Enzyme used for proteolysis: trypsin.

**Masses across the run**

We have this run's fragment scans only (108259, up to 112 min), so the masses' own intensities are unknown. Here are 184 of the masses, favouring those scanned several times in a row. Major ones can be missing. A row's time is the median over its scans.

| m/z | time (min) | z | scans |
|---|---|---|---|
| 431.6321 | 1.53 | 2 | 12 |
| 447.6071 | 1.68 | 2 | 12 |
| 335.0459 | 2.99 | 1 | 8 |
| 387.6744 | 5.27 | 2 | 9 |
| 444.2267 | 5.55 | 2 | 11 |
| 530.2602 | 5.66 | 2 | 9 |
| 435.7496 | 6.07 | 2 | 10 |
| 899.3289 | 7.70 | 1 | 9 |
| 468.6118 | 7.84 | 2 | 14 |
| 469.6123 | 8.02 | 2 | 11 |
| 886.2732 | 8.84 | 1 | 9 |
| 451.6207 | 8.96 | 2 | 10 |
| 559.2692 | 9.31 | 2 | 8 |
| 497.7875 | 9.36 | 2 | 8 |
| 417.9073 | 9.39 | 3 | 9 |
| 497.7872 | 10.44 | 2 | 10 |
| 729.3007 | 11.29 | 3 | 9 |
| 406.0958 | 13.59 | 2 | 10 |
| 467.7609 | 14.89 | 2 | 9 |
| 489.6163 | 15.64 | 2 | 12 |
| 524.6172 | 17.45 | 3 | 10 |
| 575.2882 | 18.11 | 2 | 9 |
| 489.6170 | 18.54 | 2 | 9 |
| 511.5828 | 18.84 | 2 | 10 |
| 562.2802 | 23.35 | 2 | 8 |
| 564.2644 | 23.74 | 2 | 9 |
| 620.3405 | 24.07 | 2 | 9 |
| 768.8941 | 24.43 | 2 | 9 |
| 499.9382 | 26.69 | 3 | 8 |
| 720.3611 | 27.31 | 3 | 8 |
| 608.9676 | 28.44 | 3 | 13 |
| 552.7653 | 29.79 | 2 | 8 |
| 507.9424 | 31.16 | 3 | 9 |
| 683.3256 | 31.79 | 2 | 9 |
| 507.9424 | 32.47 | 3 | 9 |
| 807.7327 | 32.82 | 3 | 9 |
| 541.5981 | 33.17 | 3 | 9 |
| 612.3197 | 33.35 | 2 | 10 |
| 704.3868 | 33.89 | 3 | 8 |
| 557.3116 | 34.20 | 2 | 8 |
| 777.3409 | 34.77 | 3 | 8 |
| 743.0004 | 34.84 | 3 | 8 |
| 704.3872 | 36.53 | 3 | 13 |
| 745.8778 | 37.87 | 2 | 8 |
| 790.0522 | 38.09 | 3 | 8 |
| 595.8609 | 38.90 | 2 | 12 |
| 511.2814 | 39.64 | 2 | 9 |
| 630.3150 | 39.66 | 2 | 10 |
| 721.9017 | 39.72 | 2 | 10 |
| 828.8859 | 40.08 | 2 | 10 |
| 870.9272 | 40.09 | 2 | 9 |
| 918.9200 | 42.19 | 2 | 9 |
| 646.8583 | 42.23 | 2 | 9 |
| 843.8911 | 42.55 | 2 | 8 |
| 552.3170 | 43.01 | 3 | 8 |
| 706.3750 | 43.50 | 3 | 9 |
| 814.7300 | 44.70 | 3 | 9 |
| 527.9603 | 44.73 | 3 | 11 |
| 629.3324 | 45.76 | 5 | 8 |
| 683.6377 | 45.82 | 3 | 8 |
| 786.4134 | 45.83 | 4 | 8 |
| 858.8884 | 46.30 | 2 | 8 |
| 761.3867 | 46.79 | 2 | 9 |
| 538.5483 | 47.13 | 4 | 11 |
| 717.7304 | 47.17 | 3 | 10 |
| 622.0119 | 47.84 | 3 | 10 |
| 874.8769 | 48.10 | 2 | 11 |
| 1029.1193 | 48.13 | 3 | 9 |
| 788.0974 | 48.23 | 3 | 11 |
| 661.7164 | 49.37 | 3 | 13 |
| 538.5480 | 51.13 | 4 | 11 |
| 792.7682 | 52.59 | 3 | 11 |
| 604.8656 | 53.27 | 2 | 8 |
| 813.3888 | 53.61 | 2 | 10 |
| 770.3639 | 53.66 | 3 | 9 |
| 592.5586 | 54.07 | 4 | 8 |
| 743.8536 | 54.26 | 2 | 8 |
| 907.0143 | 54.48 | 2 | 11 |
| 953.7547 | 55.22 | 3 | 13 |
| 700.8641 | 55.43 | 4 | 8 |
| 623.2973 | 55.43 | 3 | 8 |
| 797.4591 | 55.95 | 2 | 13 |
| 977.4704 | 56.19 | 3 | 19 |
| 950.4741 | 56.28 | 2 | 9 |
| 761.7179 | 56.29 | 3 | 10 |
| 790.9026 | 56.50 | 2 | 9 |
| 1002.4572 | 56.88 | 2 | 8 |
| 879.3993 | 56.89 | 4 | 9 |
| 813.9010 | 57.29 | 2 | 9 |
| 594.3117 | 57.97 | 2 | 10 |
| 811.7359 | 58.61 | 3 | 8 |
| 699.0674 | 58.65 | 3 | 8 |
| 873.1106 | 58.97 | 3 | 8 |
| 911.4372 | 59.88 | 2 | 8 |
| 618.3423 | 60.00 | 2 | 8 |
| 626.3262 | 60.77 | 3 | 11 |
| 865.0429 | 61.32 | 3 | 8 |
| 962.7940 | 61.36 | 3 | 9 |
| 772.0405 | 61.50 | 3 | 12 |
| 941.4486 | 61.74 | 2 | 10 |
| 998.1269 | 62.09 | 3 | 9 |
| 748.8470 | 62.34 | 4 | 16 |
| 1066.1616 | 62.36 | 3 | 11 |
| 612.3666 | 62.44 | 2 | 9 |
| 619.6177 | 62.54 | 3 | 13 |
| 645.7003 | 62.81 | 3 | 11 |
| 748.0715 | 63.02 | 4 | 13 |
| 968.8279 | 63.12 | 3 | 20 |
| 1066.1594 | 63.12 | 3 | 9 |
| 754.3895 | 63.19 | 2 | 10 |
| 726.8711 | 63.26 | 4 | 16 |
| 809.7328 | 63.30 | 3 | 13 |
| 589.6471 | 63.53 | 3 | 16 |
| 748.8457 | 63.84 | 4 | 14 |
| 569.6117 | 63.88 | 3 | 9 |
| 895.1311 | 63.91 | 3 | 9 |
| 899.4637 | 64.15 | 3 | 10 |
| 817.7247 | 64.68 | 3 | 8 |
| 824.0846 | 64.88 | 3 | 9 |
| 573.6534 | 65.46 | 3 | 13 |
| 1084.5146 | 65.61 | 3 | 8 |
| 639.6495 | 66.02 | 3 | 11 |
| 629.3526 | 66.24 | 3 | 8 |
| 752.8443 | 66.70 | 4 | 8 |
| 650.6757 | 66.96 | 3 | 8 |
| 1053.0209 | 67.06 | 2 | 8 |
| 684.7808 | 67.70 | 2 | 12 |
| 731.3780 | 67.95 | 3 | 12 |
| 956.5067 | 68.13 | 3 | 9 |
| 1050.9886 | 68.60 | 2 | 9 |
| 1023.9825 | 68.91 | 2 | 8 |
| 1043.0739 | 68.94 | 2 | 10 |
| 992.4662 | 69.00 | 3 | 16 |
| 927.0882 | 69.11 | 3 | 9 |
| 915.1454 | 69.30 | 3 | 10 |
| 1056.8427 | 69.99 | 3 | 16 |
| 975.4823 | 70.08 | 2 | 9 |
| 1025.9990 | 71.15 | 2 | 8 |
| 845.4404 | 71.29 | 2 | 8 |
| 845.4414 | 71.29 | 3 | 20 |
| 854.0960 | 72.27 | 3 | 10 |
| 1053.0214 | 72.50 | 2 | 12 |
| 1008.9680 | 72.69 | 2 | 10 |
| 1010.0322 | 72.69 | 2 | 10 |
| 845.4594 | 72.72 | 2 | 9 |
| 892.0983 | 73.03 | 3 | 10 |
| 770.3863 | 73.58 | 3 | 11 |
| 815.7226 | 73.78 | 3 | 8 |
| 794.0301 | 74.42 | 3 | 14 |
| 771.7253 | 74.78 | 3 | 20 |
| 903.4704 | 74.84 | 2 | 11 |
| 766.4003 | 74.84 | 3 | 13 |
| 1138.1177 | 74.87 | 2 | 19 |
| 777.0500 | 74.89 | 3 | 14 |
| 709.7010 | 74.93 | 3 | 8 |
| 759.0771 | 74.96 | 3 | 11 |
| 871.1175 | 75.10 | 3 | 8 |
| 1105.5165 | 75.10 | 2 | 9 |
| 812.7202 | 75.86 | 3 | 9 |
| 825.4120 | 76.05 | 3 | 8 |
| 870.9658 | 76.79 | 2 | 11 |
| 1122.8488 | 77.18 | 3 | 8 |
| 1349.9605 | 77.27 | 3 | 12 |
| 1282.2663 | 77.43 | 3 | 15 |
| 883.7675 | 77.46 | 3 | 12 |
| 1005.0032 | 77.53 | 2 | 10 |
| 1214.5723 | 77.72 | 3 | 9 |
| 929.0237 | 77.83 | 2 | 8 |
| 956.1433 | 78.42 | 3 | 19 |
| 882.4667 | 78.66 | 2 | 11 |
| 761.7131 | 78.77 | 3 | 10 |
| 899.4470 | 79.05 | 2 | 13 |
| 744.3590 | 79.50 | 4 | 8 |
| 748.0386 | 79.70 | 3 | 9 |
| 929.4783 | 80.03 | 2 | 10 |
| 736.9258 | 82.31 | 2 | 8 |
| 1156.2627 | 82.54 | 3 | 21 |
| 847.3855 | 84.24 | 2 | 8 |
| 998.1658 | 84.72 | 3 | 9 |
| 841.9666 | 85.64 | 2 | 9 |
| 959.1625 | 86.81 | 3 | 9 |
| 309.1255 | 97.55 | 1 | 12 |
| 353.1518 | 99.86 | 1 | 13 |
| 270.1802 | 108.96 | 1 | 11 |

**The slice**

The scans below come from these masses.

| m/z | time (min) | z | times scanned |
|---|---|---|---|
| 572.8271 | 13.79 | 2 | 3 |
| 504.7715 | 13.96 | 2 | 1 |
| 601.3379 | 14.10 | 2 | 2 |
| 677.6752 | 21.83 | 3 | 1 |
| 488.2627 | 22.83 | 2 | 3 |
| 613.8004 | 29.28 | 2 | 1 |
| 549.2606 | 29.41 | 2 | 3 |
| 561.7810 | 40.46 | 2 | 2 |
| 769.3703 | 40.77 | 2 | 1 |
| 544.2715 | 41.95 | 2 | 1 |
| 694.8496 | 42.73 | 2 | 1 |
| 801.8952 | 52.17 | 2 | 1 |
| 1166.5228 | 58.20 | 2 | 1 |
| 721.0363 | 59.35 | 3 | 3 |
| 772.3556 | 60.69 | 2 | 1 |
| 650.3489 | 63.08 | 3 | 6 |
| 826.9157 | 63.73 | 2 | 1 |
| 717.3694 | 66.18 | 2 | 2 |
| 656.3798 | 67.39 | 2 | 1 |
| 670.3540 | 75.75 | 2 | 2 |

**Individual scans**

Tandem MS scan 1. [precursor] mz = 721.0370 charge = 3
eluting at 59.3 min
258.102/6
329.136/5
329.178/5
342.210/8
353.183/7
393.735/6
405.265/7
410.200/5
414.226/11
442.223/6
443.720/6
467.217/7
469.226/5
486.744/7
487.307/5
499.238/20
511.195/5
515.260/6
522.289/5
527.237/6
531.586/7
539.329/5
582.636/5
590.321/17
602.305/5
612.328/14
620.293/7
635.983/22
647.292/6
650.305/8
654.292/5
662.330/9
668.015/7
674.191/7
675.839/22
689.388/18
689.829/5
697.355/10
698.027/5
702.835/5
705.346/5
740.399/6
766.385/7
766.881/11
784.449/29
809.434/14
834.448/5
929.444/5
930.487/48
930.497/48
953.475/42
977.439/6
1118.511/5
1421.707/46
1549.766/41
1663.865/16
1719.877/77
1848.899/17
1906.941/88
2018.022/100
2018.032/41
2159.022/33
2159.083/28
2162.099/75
Ions assigned:
y5+ 590.321
y6+ 689.388
y9+ 930.497
y10++ 522.289
y11++ 602.305
y12++ 675.839
y13+ 1421.707
y14+ 1549.766
y16+ 1719.877
y17+ 1848.899
y18++ 953.475
y18+++ 635.983
y20+++ 697.355
b5+ 442.223
b6+ 499.238
b7+ 612.328
b8+ 740.399
b11+ 1118.511
y13-NH3++ 702.835
y14-H2O++ 766.385
y14-NH3++ 766.881
int PGSVAD 527.237
Leading candidate: AAIGEGLQAFC[Carbamidomethyl]IPGSVADTRK (high, 99%)

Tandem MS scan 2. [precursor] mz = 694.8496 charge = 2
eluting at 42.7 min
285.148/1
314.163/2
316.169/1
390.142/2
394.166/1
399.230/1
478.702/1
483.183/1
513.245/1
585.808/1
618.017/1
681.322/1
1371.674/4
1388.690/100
Ions assigned:
b3+ 399.230
b5++ 314.163
b4-NH3+ 513.245
precursor+ 1388.690
Leading candidate: RLEMPVFPEDR (low, 60%)

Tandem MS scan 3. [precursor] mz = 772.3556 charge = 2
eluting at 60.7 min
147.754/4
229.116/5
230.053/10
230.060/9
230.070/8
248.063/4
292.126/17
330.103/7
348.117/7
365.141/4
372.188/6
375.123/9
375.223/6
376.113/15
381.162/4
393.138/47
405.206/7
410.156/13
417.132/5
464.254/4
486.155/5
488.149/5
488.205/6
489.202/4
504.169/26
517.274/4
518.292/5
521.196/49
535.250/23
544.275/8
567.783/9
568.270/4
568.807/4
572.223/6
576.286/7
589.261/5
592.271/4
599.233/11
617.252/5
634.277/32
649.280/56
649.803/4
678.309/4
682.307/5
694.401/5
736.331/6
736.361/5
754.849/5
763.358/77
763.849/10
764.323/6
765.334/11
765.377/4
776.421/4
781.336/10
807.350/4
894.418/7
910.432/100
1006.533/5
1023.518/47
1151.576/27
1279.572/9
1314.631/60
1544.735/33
Ions assigned:
y3+ 375.223
y4+ 535.250
y6+ 763.358
y7+ 910.432
y8+ 1023.518
y9+ 1151.576
y9++ 576.286
y10+ 1314.631
b3+ 393.138
b4+ 521.196
b5+ 634.277
b6+ 781.336
b7+ 894.418
y9-NH3++ 567.783
b3-H2O+ 375.123
b3-NH3+ 376.113
b4-NH3+ 504.169
b5-NH3+ 617.252
b6-NH3+ 764.323
a3+ 365.141
precursor-NH3++ 763.849
int LD 229.116
int YQ 292.126
Leading candidate: DNYQLFLDC[Carbamidomethyl]VEK (high, 99%)

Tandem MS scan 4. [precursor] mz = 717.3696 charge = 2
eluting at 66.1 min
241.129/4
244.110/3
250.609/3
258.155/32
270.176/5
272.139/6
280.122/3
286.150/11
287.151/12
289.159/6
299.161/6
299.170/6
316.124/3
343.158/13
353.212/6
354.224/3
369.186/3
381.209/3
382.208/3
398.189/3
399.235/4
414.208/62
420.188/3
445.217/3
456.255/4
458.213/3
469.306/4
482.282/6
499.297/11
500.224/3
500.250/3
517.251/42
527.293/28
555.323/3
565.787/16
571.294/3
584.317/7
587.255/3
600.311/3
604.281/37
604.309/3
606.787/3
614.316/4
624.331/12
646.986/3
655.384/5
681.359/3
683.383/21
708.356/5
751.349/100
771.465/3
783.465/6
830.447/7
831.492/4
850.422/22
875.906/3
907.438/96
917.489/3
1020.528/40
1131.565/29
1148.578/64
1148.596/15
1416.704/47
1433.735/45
Ions assigned:
y2+ 289.159
y4+ 517.251
y5+ 604.281
y6+ 751.349
y7+ 850.422
y8+ 907.438
y9+ 1020.528
y10+ 1148.596
y11++ 624.331
b2+ 286.150
b3+ 414.208
b4+ 527.293
b5+ 584.317
b6+ 683.383
b7+ 830.447
b8+ 917.489
y2-NH3+ 272.139
y4-NH3+ 500.224
y5-NH3+ 587.255
y8-H2O++ 445.217
y10-NH3+ 1131.565
y10-H2O++ 565.787
a2+ 258.155
a4+ 499.297
a6+ 655.384
precursor-H2O++ 708.356
int QLG 299.170
Leading candidate: WVQLGVFSPMNR (high, 99%)

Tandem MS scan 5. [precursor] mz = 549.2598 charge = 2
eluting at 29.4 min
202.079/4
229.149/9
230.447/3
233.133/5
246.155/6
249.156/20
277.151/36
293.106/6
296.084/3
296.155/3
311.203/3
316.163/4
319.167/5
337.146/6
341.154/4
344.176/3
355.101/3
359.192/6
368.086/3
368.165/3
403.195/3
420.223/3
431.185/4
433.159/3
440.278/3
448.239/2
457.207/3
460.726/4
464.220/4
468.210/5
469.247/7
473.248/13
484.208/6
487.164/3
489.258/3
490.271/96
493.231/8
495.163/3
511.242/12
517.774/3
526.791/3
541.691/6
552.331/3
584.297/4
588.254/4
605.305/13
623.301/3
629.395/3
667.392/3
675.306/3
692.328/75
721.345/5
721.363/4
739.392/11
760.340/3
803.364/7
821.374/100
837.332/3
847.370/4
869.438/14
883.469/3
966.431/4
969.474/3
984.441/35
Ions assigned:
y2+ 246.155
y4+ 490.271
y5+ 605.305
y6+ 692.328
y7+ 821.374
y8+ 984.441
b2+ 277.151
b4+ 493.231
y4-NH3+ 473.248
y6-NH3+ 675.306
y7-H2O+ 803.364
y8-H2O+ 966.431
y8-NH3++ 484.208
a2+ 249.156
int PFA 316.163
Leading candidate: IYESDPFAR (high, 99%)

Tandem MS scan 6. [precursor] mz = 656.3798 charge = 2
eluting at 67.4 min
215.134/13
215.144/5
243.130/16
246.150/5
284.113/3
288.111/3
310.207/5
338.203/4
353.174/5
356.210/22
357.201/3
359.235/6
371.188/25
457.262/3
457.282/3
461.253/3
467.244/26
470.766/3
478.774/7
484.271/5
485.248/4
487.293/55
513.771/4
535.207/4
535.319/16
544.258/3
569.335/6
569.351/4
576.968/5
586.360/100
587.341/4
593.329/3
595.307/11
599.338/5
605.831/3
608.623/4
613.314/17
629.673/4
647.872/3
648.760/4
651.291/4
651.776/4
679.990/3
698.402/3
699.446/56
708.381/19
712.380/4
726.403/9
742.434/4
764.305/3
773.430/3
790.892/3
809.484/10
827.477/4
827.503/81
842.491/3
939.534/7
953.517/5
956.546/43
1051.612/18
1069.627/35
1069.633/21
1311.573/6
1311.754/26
Ions assigned:
y2+ 246.150
y3+ 359.235
y4+ 487.293
y5+ 586.360
y6+ 699.446
y7+ 827.503
y8+ 956.546
y8++ 478.774
y9+ 1069.633
y9++ 535.319
b2+ 243.130
b3+ 356.210
b4+ 485.248
b5+ 613.314
b6+ 726.403
b8+ 953.517
y5-NH3+ 569.335
y8-NH3+ 939.534
y9-H2O+ 1051.612
b3-H2O+ 338.203
b4-H2O+ 467.244
b5-H2O+ 595.307
b6-H2O+ 708.381
a2+ 215.134
a4+ 457.262
a6+ 698.402
precursor-NH3++ 647.872
precursor+ 1311.754
int LEQ 371.188
int ILEQ 484.271
Leading candidate: EILEQIVQIAR (high, 99%)

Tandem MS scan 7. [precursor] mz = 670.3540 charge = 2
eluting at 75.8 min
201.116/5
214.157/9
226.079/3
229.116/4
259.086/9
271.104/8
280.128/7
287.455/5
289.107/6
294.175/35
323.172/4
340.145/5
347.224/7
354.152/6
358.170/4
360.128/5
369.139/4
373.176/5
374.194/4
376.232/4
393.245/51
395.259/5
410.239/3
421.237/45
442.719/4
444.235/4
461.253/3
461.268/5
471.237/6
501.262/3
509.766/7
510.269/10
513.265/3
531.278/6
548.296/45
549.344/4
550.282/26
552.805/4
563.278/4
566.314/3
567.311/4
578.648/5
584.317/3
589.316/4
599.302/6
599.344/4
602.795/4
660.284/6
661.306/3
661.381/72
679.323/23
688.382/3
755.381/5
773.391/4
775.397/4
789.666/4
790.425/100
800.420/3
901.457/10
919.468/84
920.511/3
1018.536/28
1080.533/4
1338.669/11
Ions assigned:
y3+ 347.224
y4+ 461.268
y5+ 548.296
y6+ 661.381
y7+ 790.425
y8+ 919.468
y9+ 1018.536
y9++ 509.766
y10++ 566.314
b4+ 421.237
b5+ 550.282
b6+ 679.323
b10+ 1080.533
y4-NH3+ 444.235
y5-NH3+ 531.278
y7-NH3+ 773.391
y8-H2O+ 901.457
y9-NH3++ 501.262
b6-H2O+ 661.306
b7-NH3+ 775.397
a3+ 294.175
a4+ 393.245
int VE 229.116
int IVEE 471.237
Leading candidate: [Gln->pyro-Glu]-QPIVEEISNSIK (high, 99%)

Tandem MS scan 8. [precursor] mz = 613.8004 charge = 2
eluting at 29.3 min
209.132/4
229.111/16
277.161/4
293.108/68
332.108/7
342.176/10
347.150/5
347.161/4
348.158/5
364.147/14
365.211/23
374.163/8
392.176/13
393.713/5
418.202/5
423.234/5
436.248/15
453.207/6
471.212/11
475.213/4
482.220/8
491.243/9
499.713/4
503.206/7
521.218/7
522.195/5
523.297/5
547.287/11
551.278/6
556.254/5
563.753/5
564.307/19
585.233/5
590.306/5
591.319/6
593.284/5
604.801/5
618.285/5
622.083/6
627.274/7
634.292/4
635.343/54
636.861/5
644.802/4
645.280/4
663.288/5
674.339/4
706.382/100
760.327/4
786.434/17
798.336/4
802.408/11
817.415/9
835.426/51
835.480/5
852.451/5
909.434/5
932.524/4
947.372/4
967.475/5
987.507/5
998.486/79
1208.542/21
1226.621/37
Ions assigned:
y3+ 365.211
y4+ 436.248
y5+ 564.307
y6+ 635.343
y7+ 706.382
y8+ 835.426
y9+ 998.486
b2+ 229.111
b3+ 392.176
b4+ 521.218
b6+ 663.288
y5-NH3+ 547.287
y8-H2O+ 817.415
b3-H2O+ 374.163
b4-H2O+ 503.206
b6-H2O+ 645.280
precursor-H2O++ 604.801
int YE 293.108
int YEA 364.147
int AQAF 418.202
Leading candidate: EVYEAAQAFAK (high, 99%)

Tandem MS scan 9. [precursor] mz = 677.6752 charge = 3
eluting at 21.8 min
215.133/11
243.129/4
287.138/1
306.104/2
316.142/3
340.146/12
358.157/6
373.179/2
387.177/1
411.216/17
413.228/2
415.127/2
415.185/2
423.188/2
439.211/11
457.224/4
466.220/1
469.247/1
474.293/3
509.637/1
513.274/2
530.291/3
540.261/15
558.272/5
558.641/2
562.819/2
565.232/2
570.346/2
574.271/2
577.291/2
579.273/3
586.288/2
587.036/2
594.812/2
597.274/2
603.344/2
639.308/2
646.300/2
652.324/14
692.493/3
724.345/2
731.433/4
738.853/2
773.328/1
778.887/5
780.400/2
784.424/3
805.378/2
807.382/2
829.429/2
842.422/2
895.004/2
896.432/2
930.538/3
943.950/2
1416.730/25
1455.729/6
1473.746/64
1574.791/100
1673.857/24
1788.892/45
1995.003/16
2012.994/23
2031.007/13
Ions assigned:
y4+ 474.293
y5+ 603.344
y6+ 731.433
y8+ 930.538
y9++ 530.291
y10++ 594.812
y11++ 652.324
y12+ 1416.730
y13+ 1473.746
y14+ 1574.791
y15+ 1673.857
y16+ 1788.892
b2+ 243.129
b3+ 358.157
b4+ 457.224
b5+ 558.272
y10-NH3++ 586.288
y13-H2O+ 1455.729
y14-H2O++ 778.887
b3-H2O+ 340.146
b4-H2O+ 439.211
b5-H2O+ 540.261
b6-H2O+ 597.274
precursor+ 2031.007
Leading candidate: ELDVTGLDEEQAKEAQKK (high, 99%)

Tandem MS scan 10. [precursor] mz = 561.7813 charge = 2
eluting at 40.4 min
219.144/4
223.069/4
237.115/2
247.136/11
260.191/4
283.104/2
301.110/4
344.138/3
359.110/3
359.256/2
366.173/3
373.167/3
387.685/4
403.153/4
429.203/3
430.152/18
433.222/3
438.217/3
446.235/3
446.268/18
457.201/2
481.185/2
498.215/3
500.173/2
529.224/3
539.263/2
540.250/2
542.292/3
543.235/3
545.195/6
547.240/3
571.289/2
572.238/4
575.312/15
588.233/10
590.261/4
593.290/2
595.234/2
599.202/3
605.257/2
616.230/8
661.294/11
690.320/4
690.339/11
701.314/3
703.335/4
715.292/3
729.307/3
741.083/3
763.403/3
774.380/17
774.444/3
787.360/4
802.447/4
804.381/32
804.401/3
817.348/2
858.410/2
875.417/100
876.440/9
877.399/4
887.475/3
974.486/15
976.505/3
Ions assigned:
y2+ 260.191
y3+ 446.268
y4+ 575.312
y5+ 690.339
y6+ 804.381
y7+ 875.417
y7++ 438.217
y8+ 974.486
b5+ 547.240
y6-NH3+ 787.360
y7-H2O++ 429.203
int AND 301.110
int ANDE 430.152
int NDEW 545.195
Leading candidate: FVANDEWLK selected as M+1 (high, 99%)

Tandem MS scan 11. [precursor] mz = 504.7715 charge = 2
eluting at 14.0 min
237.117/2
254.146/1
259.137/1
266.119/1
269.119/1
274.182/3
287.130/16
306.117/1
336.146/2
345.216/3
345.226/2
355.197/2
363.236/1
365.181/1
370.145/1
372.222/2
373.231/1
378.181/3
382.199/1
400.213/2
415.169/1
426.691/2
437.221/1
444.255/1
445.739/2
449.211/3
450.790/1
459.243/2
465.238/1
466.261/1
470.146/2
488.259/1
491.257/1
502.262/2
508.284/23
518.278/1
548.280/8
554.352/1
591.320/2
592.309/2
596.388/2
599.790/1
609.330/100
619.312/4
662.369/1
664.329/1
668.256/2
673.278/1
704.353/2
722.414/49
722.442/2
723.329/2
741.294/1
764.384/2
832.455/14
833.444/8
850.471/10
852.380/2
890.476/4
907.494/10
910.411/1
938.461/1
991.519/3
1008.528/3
Ions assigned:
y2+ 274.182
y3+ 345.226
y4+ 508.284
y5+ 609.330
y6+ 722.414
y7+ 850.471
y8+ 907.494
b3+ 287.130
b4+ 400.213
b6+ 664.329
y4-NH3+ 491.257
y5-H2O+ 591.320
y5-NH3+ 592.309
y7-H2O+ 832.455
y7-NH3+ 833.444
y8-NH3+ 890.476
y8-NH3++ 445.739
b3-H2O+ 269.119
b4-H2O+ 382.199
a3+ 259.137
a4+ 372.222
Leading candidate: TGQITYAVR (high, 99%)

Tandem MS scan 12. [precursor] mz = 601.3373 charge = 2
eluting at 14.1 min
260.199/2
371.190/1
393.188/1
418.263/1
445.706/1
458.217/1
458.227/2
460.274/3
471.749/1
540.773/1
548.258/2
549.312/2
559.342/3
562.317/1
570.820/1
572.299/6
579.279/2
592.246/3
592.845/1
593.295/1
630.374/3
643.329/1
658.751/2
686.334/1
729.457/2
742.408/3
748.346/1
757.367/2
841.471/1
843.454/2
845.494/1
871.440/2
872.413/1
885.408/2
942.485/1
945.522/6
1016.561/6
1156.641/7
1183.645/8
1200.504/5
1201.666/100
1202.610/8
Ions assigned:
y2+ 260.199
y4+ 460.274
y5+ 559.342
y6+ 630.374
y7+ 729.457
y9+ 945.522
y10+ 1016.561
b5+ 572.299
b6+ 643.329
b7+ 742.408
b8+ 871.440
b9+ 942.485
b9++ 471.749
a8+ 843.454
precursor+ 1201.666
Leading candidate: [Carbamidomethyl]-KATDVAVEAIK (medium, 75%); alternatively K[Carbamidomethyl]ATDVAVEAIK (very low, 15%)
The site of the modification is ambiguous.

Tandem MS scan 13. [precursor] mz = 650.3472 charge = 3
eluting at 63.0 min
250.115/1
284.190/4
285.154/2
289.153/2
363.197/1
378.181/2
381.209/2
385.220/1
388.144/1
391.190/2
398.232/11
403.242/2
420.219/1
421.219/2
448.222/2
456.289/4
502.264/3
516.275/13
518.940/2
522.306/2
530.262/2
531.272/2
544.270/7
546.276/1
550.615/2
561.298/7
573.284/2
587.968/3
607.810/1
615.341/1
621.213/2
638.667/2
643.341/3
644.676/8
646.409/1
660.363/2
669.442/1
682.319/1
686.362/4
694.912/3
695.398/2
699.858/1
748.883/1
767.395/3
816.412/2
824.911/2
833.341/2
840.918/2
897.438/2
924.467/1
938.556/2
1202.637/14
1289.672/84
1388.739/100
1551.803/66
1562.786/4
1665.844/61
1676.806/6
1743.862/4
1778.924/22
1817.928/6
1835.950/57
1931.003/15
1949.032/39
Ions assigned:
y4+ 456.289
y10+ 1202.637
y11+ 1289.672
y12+ 1388.739
y13+ 1551.803
y14+ 1665.844
y15+ 1778.924
y16+ 1835.950
b3+ 284.190
b4+ 398.232
b5+ 561.298
b6+ 660.363
y8-NH3+ 938.556
y12-NH3++ 686.362
y13-H2O++ 767.395
y14-NH3++ 824.911
y16-H2O+ 1817.928
b4-NH3+ 381.209
b5-NH3+ 544.270
b6-NH3+ 643.341
precursor-NH3+++ 644.676
precursor+ 1949.032
int GLN 285.154
int FRV 403.242
Leading candidate: IGLNYVSC[Carbamidomethyl]SPFRVPIAR (high, 99%)

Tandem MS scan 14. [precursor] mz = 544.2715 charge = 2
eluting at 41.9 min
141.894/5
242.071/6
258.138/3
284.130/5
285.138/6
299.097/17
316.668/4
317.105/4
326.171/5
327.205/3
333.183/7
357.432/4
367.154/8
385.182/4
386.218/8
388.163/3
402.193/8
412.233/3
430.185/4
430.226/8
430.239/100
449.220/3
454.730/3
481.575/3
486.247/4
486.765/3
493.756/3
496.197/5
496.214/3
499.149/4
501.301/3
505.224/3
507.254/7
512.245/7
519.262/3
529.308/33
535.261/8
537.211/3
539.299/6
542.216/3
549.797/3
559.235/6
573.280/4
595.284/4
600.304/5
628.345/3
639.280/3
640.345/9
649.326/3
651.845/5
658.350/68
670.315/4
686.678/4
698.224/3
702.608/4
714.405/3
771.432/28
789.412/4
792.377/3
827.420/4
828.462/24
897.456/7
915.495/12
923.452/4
Ions assigned: no ion series assigned
Leading candidate: no peptide assigned

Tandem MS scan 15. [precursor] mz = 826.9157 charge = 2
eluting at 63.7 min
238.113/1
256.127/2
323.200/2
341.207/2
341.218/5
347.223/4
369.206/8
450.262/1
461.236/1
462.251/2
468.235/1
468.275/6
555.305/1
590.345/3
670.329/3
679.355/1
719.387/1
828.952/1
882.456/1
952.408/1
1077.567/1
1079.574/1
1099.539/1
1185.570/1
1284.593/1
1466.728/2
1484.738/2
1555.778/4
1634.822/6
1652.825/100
Ions assigned:
y3+ 347.223
y4+ 462.251
y5+ 590.345
y6+ 719.387
y7+ 882.456
y10+ 1185.570
y13+ 1484.738
y14+ 1555.778
b3+ 256.127
b4+ 369.206
b5+ 468.275
b6+ 555.305
b7+ 670.329
y13-H2O+ 1466.728
b3-H2O+ 238.113
b5-H2O+ 450.262
precursor+ 1652.825
Leading candidate: PASLVSDTYEKDLSK (high, 99%)

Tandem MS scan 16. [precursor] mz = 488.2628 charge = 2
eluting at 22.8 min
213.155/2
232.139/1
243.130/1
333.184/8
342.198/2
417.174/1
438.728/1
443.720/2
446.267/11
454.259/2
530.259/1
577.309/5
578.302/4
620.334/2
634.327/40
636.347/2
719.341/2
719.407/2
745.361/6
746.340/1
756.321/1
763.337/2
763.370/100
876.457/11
Ions assigned:
y2+ 232.139
y3+ 333.184
y4+ 446.267
y5+ 577.309
y6+ 634.327
y7+ 763.370
y8+ 876.457
y8++ 438.728
b2+ 213.155
b3+ 342.198
b5+ 530.259
y7-H2O+ 745.361
y7-NH3+ 746.340
int IE 243.130
Leading candidate: VIEGMITGR (high, 99%)

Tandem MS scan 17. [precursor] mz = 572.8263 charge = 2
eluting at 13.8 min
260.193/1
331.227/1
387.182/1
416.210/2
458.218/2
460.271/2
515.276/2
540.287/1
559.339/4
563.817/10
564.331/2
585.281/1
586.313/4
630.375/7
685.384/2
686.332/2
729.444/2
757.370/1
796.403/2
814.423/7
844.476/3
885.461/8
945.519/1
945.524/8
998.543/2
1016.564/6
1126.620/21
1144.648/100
Ions assigned:
y2+ 260.193
y3+ 331.227
y4+ 460.271
y5+ 559.339
y6+ 630.375
y7+ 729.444
y8+ 844.476
y9+ 945.524
y10+ 1016.564
b4+ 416.210
b5+ 515.276
b6+ 586.313
b7+ 685.384
b8+ 814.423
b9+ 885.461
b10+ 998.543
precursor-H2O++ 563.817
precursor+ 1144.648
int ATDV 387.182
Leading candidate: KATDVAVEAIK (high, 99%)

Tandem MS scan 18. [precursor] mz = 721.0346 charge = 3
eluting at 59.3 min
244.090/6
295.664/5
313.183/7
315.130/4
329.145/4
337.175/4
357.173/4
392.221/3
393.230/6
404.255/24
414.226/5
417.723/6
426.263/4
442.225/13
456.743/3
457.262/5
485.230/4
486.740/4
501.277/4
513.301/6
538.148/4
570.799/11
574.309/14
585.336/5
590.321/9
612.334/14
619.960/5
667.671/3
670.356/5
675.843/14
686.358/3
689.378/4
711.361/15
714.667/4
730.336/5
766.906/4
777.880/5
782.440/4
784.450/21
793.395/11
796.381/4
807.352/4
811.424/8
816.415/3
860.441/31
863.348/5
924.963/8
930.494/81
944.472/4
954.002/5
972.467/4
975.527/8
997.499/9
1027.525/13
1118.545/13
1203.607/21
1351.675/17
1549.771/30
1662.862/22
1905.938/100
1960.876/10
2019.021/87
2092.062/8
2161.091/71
The same precursor as scan 1 and at about the same time. Recurring here: that scan's b5+, b7+, y5+, y9+, y12++ and y14+.
Ions assigned:
y3+ 404.255
y5+ 590.321
y5++ 295.664
y9+ 930.494
y11+ 1203.607
y12++ 675.843
y13++ 711.361
y14+ 1549.771
y15+ 1662.862
y16++ 860.441
y17++ 924.963
y18+ 1905.938
y19+ 2019.021
b4+ 313.183
b5+ 442.225
b7+ 612.334
b9+ 811.424
y4-H2O+ 501.277
y8-NH3+ 816.415
y9-H2O++ 456.743
y18-H2O++ 944.472
precursor+ 2161.091
int GEG 244.090
int IGEG 357.173
Leading candidate: AAIGEGLQAFC[Carbamidomethyl]IPGSVADTRK (high, 99%)

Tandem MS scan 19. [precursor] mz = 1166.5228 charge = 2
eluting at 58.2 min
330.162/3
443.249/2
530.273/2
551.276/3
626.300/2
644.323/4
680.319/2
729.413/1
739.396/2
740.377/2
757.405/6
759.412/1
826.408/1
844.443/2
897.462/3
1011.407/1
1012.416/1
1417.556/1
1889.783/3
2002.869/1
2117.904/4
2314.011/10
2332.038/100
Ions assigned:
y4+ 551.276
y5+ 680.319
y8+ 1011.407
y11+ 1417.556
y16+ 1889.783
y17+ 2002.869
y18+ 2117.904
b3+ 330.162
b4+ 443.249
b5+ 530.273
b6+ 644.323
b7+ 757.405
b8+ 844.443
b6-H2O+ 626.300
b7-H2O+ 739.396
b7-NH3+ 740.377
b8-H2O+ 826.408
b9-H2O+ 897.462
a7+ 729.413
y8+ isotope 1012.416
Leading candidate: TLDLSNLSAYDQGC[Carbamidomethyl]NEEFQK (high, 99%)

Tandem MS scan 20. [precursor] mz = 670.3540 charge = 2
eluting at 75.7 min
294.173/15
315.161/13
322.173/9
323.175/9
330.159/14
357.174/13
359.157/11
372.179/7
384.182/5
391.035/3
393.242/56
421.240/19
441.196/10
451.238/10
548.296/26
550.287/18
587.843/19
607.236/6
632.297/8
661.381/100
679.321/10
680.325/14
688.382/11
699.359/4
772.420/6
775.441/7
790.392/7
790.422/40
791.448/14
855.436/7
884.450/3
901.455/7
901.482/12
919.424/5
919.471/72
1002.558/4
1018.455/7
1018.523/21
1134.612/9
Same precursor as scan 7 and at about the same time. Shared peaks include that scan's b4+, b6+, y5+, y6+, y7+, y8+ and y9+.
Ions assigned:
y5+ 548.296
y6+ 661.381
y7+ 790.422
y8+ 919.471
y9+ 1018.523
b3+ 322.173
b4+ 421.240
b6+ 679.321
y8-H2O+ 901.455
int ISN 315.161
int EIS 330.159
Leading candidate: [Gln->pyro-Glu]-QPIVEEISNSIK (fairly high, 90%)

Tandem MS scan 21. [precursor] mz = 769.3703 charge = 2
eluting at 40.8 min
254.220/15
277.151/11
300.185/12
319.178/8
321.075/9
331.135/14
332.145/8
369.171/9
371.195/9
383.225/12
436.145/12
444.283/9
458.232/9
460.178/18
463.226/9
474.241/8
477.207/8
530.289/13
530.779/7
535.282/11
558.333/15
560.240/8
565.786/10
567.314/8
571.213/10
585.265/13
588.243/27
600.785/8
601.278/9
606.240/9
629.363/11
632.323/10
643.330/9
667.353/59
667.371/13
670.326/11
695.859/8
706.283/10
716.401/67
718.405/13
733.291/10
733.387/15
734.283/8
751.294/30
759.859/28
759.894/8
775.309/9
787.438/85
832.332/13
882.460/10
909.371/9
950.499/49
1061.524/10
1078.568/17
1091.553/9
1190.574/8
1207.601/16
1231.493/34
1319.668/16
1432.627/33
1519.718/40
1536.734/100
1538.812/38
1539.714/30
Ions assigned:
y5+ 558.333
y6+ 629.363
y7+ 716.401
y8+ 787.438
y9+ 950.499
y10+ 1078.568
y11+ 1207.601
b5+ 588.243
b8+ 909.371
y10-NH3+ 1061.524
y10-H2O++ 530.779
y11-NH3+ 1190.574
b5-NH3+ 571.213
b6-H2O+ 733.291
b6-NH3+ 734.283
Leading candidate: GC[Carbamidomethyl]LEQYASANGLVR (high, 99%)

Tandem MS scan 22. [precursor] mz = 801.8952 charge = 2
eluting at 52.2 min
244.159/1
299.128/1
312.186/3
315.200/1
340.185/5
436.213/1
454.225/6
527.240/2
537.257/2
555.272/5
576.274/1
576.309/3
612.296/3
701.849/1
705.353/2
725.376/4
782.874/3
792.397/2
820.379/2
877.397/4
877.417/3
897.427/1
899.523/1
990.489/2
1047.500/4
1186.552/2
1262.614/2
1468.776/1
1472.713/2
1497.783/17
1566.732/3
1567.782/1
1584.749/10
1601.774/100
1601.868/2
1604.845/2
Ions assigned: no ion series assigned
Leading candidate: none found

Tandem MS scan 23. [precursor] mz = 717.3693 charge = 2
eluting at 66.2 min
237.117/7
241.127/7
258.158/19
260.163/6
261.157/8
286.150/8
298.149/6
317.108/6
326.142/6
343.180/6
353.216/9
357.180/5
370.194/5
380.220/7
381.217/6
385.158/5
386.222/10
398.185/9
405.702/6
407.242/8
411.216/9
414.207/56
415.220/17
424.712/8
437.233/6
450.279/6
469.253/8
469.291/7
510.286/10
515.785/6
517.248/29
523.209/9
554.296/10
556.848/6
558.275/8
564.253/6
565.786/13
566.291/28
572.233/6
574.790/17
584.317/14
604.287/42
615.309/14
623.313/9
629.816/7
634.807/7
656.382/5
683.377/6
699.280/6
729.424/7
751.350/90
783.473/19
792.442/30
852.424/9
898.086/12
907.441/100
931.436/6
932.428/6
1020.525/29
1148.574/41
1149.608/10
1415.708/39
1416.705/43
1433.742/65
The same precursor as scan 4 and at about the same time. The peaks in common include that scan's b5+, b6+, y4+, y5+, y6+, y8+, y9+ and y10+.
Ions assigned:
y4+ 517.248
y5+ 604.287
y6+ 751.350
y8+ 907.441
y9+ 1020.525
y10+ 1148.574
y10++ 574.790
b2+ 286.150
b3+ 414.207
b5+ 584.317
b6+ 683.377
y10-H2O++ 565.786
y10-NH3++ 566.291
y11-H2O++ 615.309
a2+ 258.158
a3+ 386.222
Leading candidate: WVQLGVFSPMNR (high, 99%)

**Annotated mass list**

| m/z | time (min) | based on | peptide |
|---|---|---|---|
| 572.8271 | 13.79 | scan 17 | KATDVAVEAIK |
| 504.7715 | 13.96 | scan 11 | TGQITYAVR |
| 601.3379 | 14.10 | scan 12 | [Carbamidomethyl]-KATDVAVEAIK (site uncertain) |
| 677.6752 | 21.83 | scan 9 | ELDVTGLDEEQAKEAQKK |
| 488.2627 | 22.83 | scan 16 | VIEGMITGR |
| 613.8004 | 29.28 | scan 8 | EVYEAAQAFAK |
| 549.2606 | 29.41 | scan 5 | IYESDPFAR |
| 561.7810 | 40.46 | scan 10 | FVANDEWLK selected as M+1 |
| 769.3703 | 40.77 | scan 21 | GC[Carbamidomethyl]LEQYASANGLVR |
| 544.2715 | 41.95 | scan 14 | no label |
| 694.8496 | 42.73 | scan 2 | RLEMPVFPEDR (uncertain) |
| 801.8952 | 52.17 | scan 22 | no label |
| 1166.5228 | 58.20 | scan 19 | TLDLSNLSAYDQGC[Carbamidomethyl]NEEFQK |
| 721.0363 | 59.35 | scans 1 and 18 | AAIGEGLQAFC[Carbamidomethyl]IPGSVADTRK |
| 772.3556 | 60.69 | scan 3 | DNYQLFLDC[Carbamidomethyl]VEK |
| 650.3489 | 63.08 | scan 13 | IGLNYVSC[Carbamidomethyl]SPFRVPIAR |
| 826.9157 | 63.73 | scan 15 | PASLVSDTYEKDLSK |
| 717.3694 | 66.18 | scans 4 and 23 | WVQLGVFSPMNR |
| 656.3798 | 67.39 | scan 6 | EILEQIVQIAR |
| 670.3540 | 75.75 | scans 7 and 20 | [Gln->pyro-Glu]-QPIVEEISNSIK |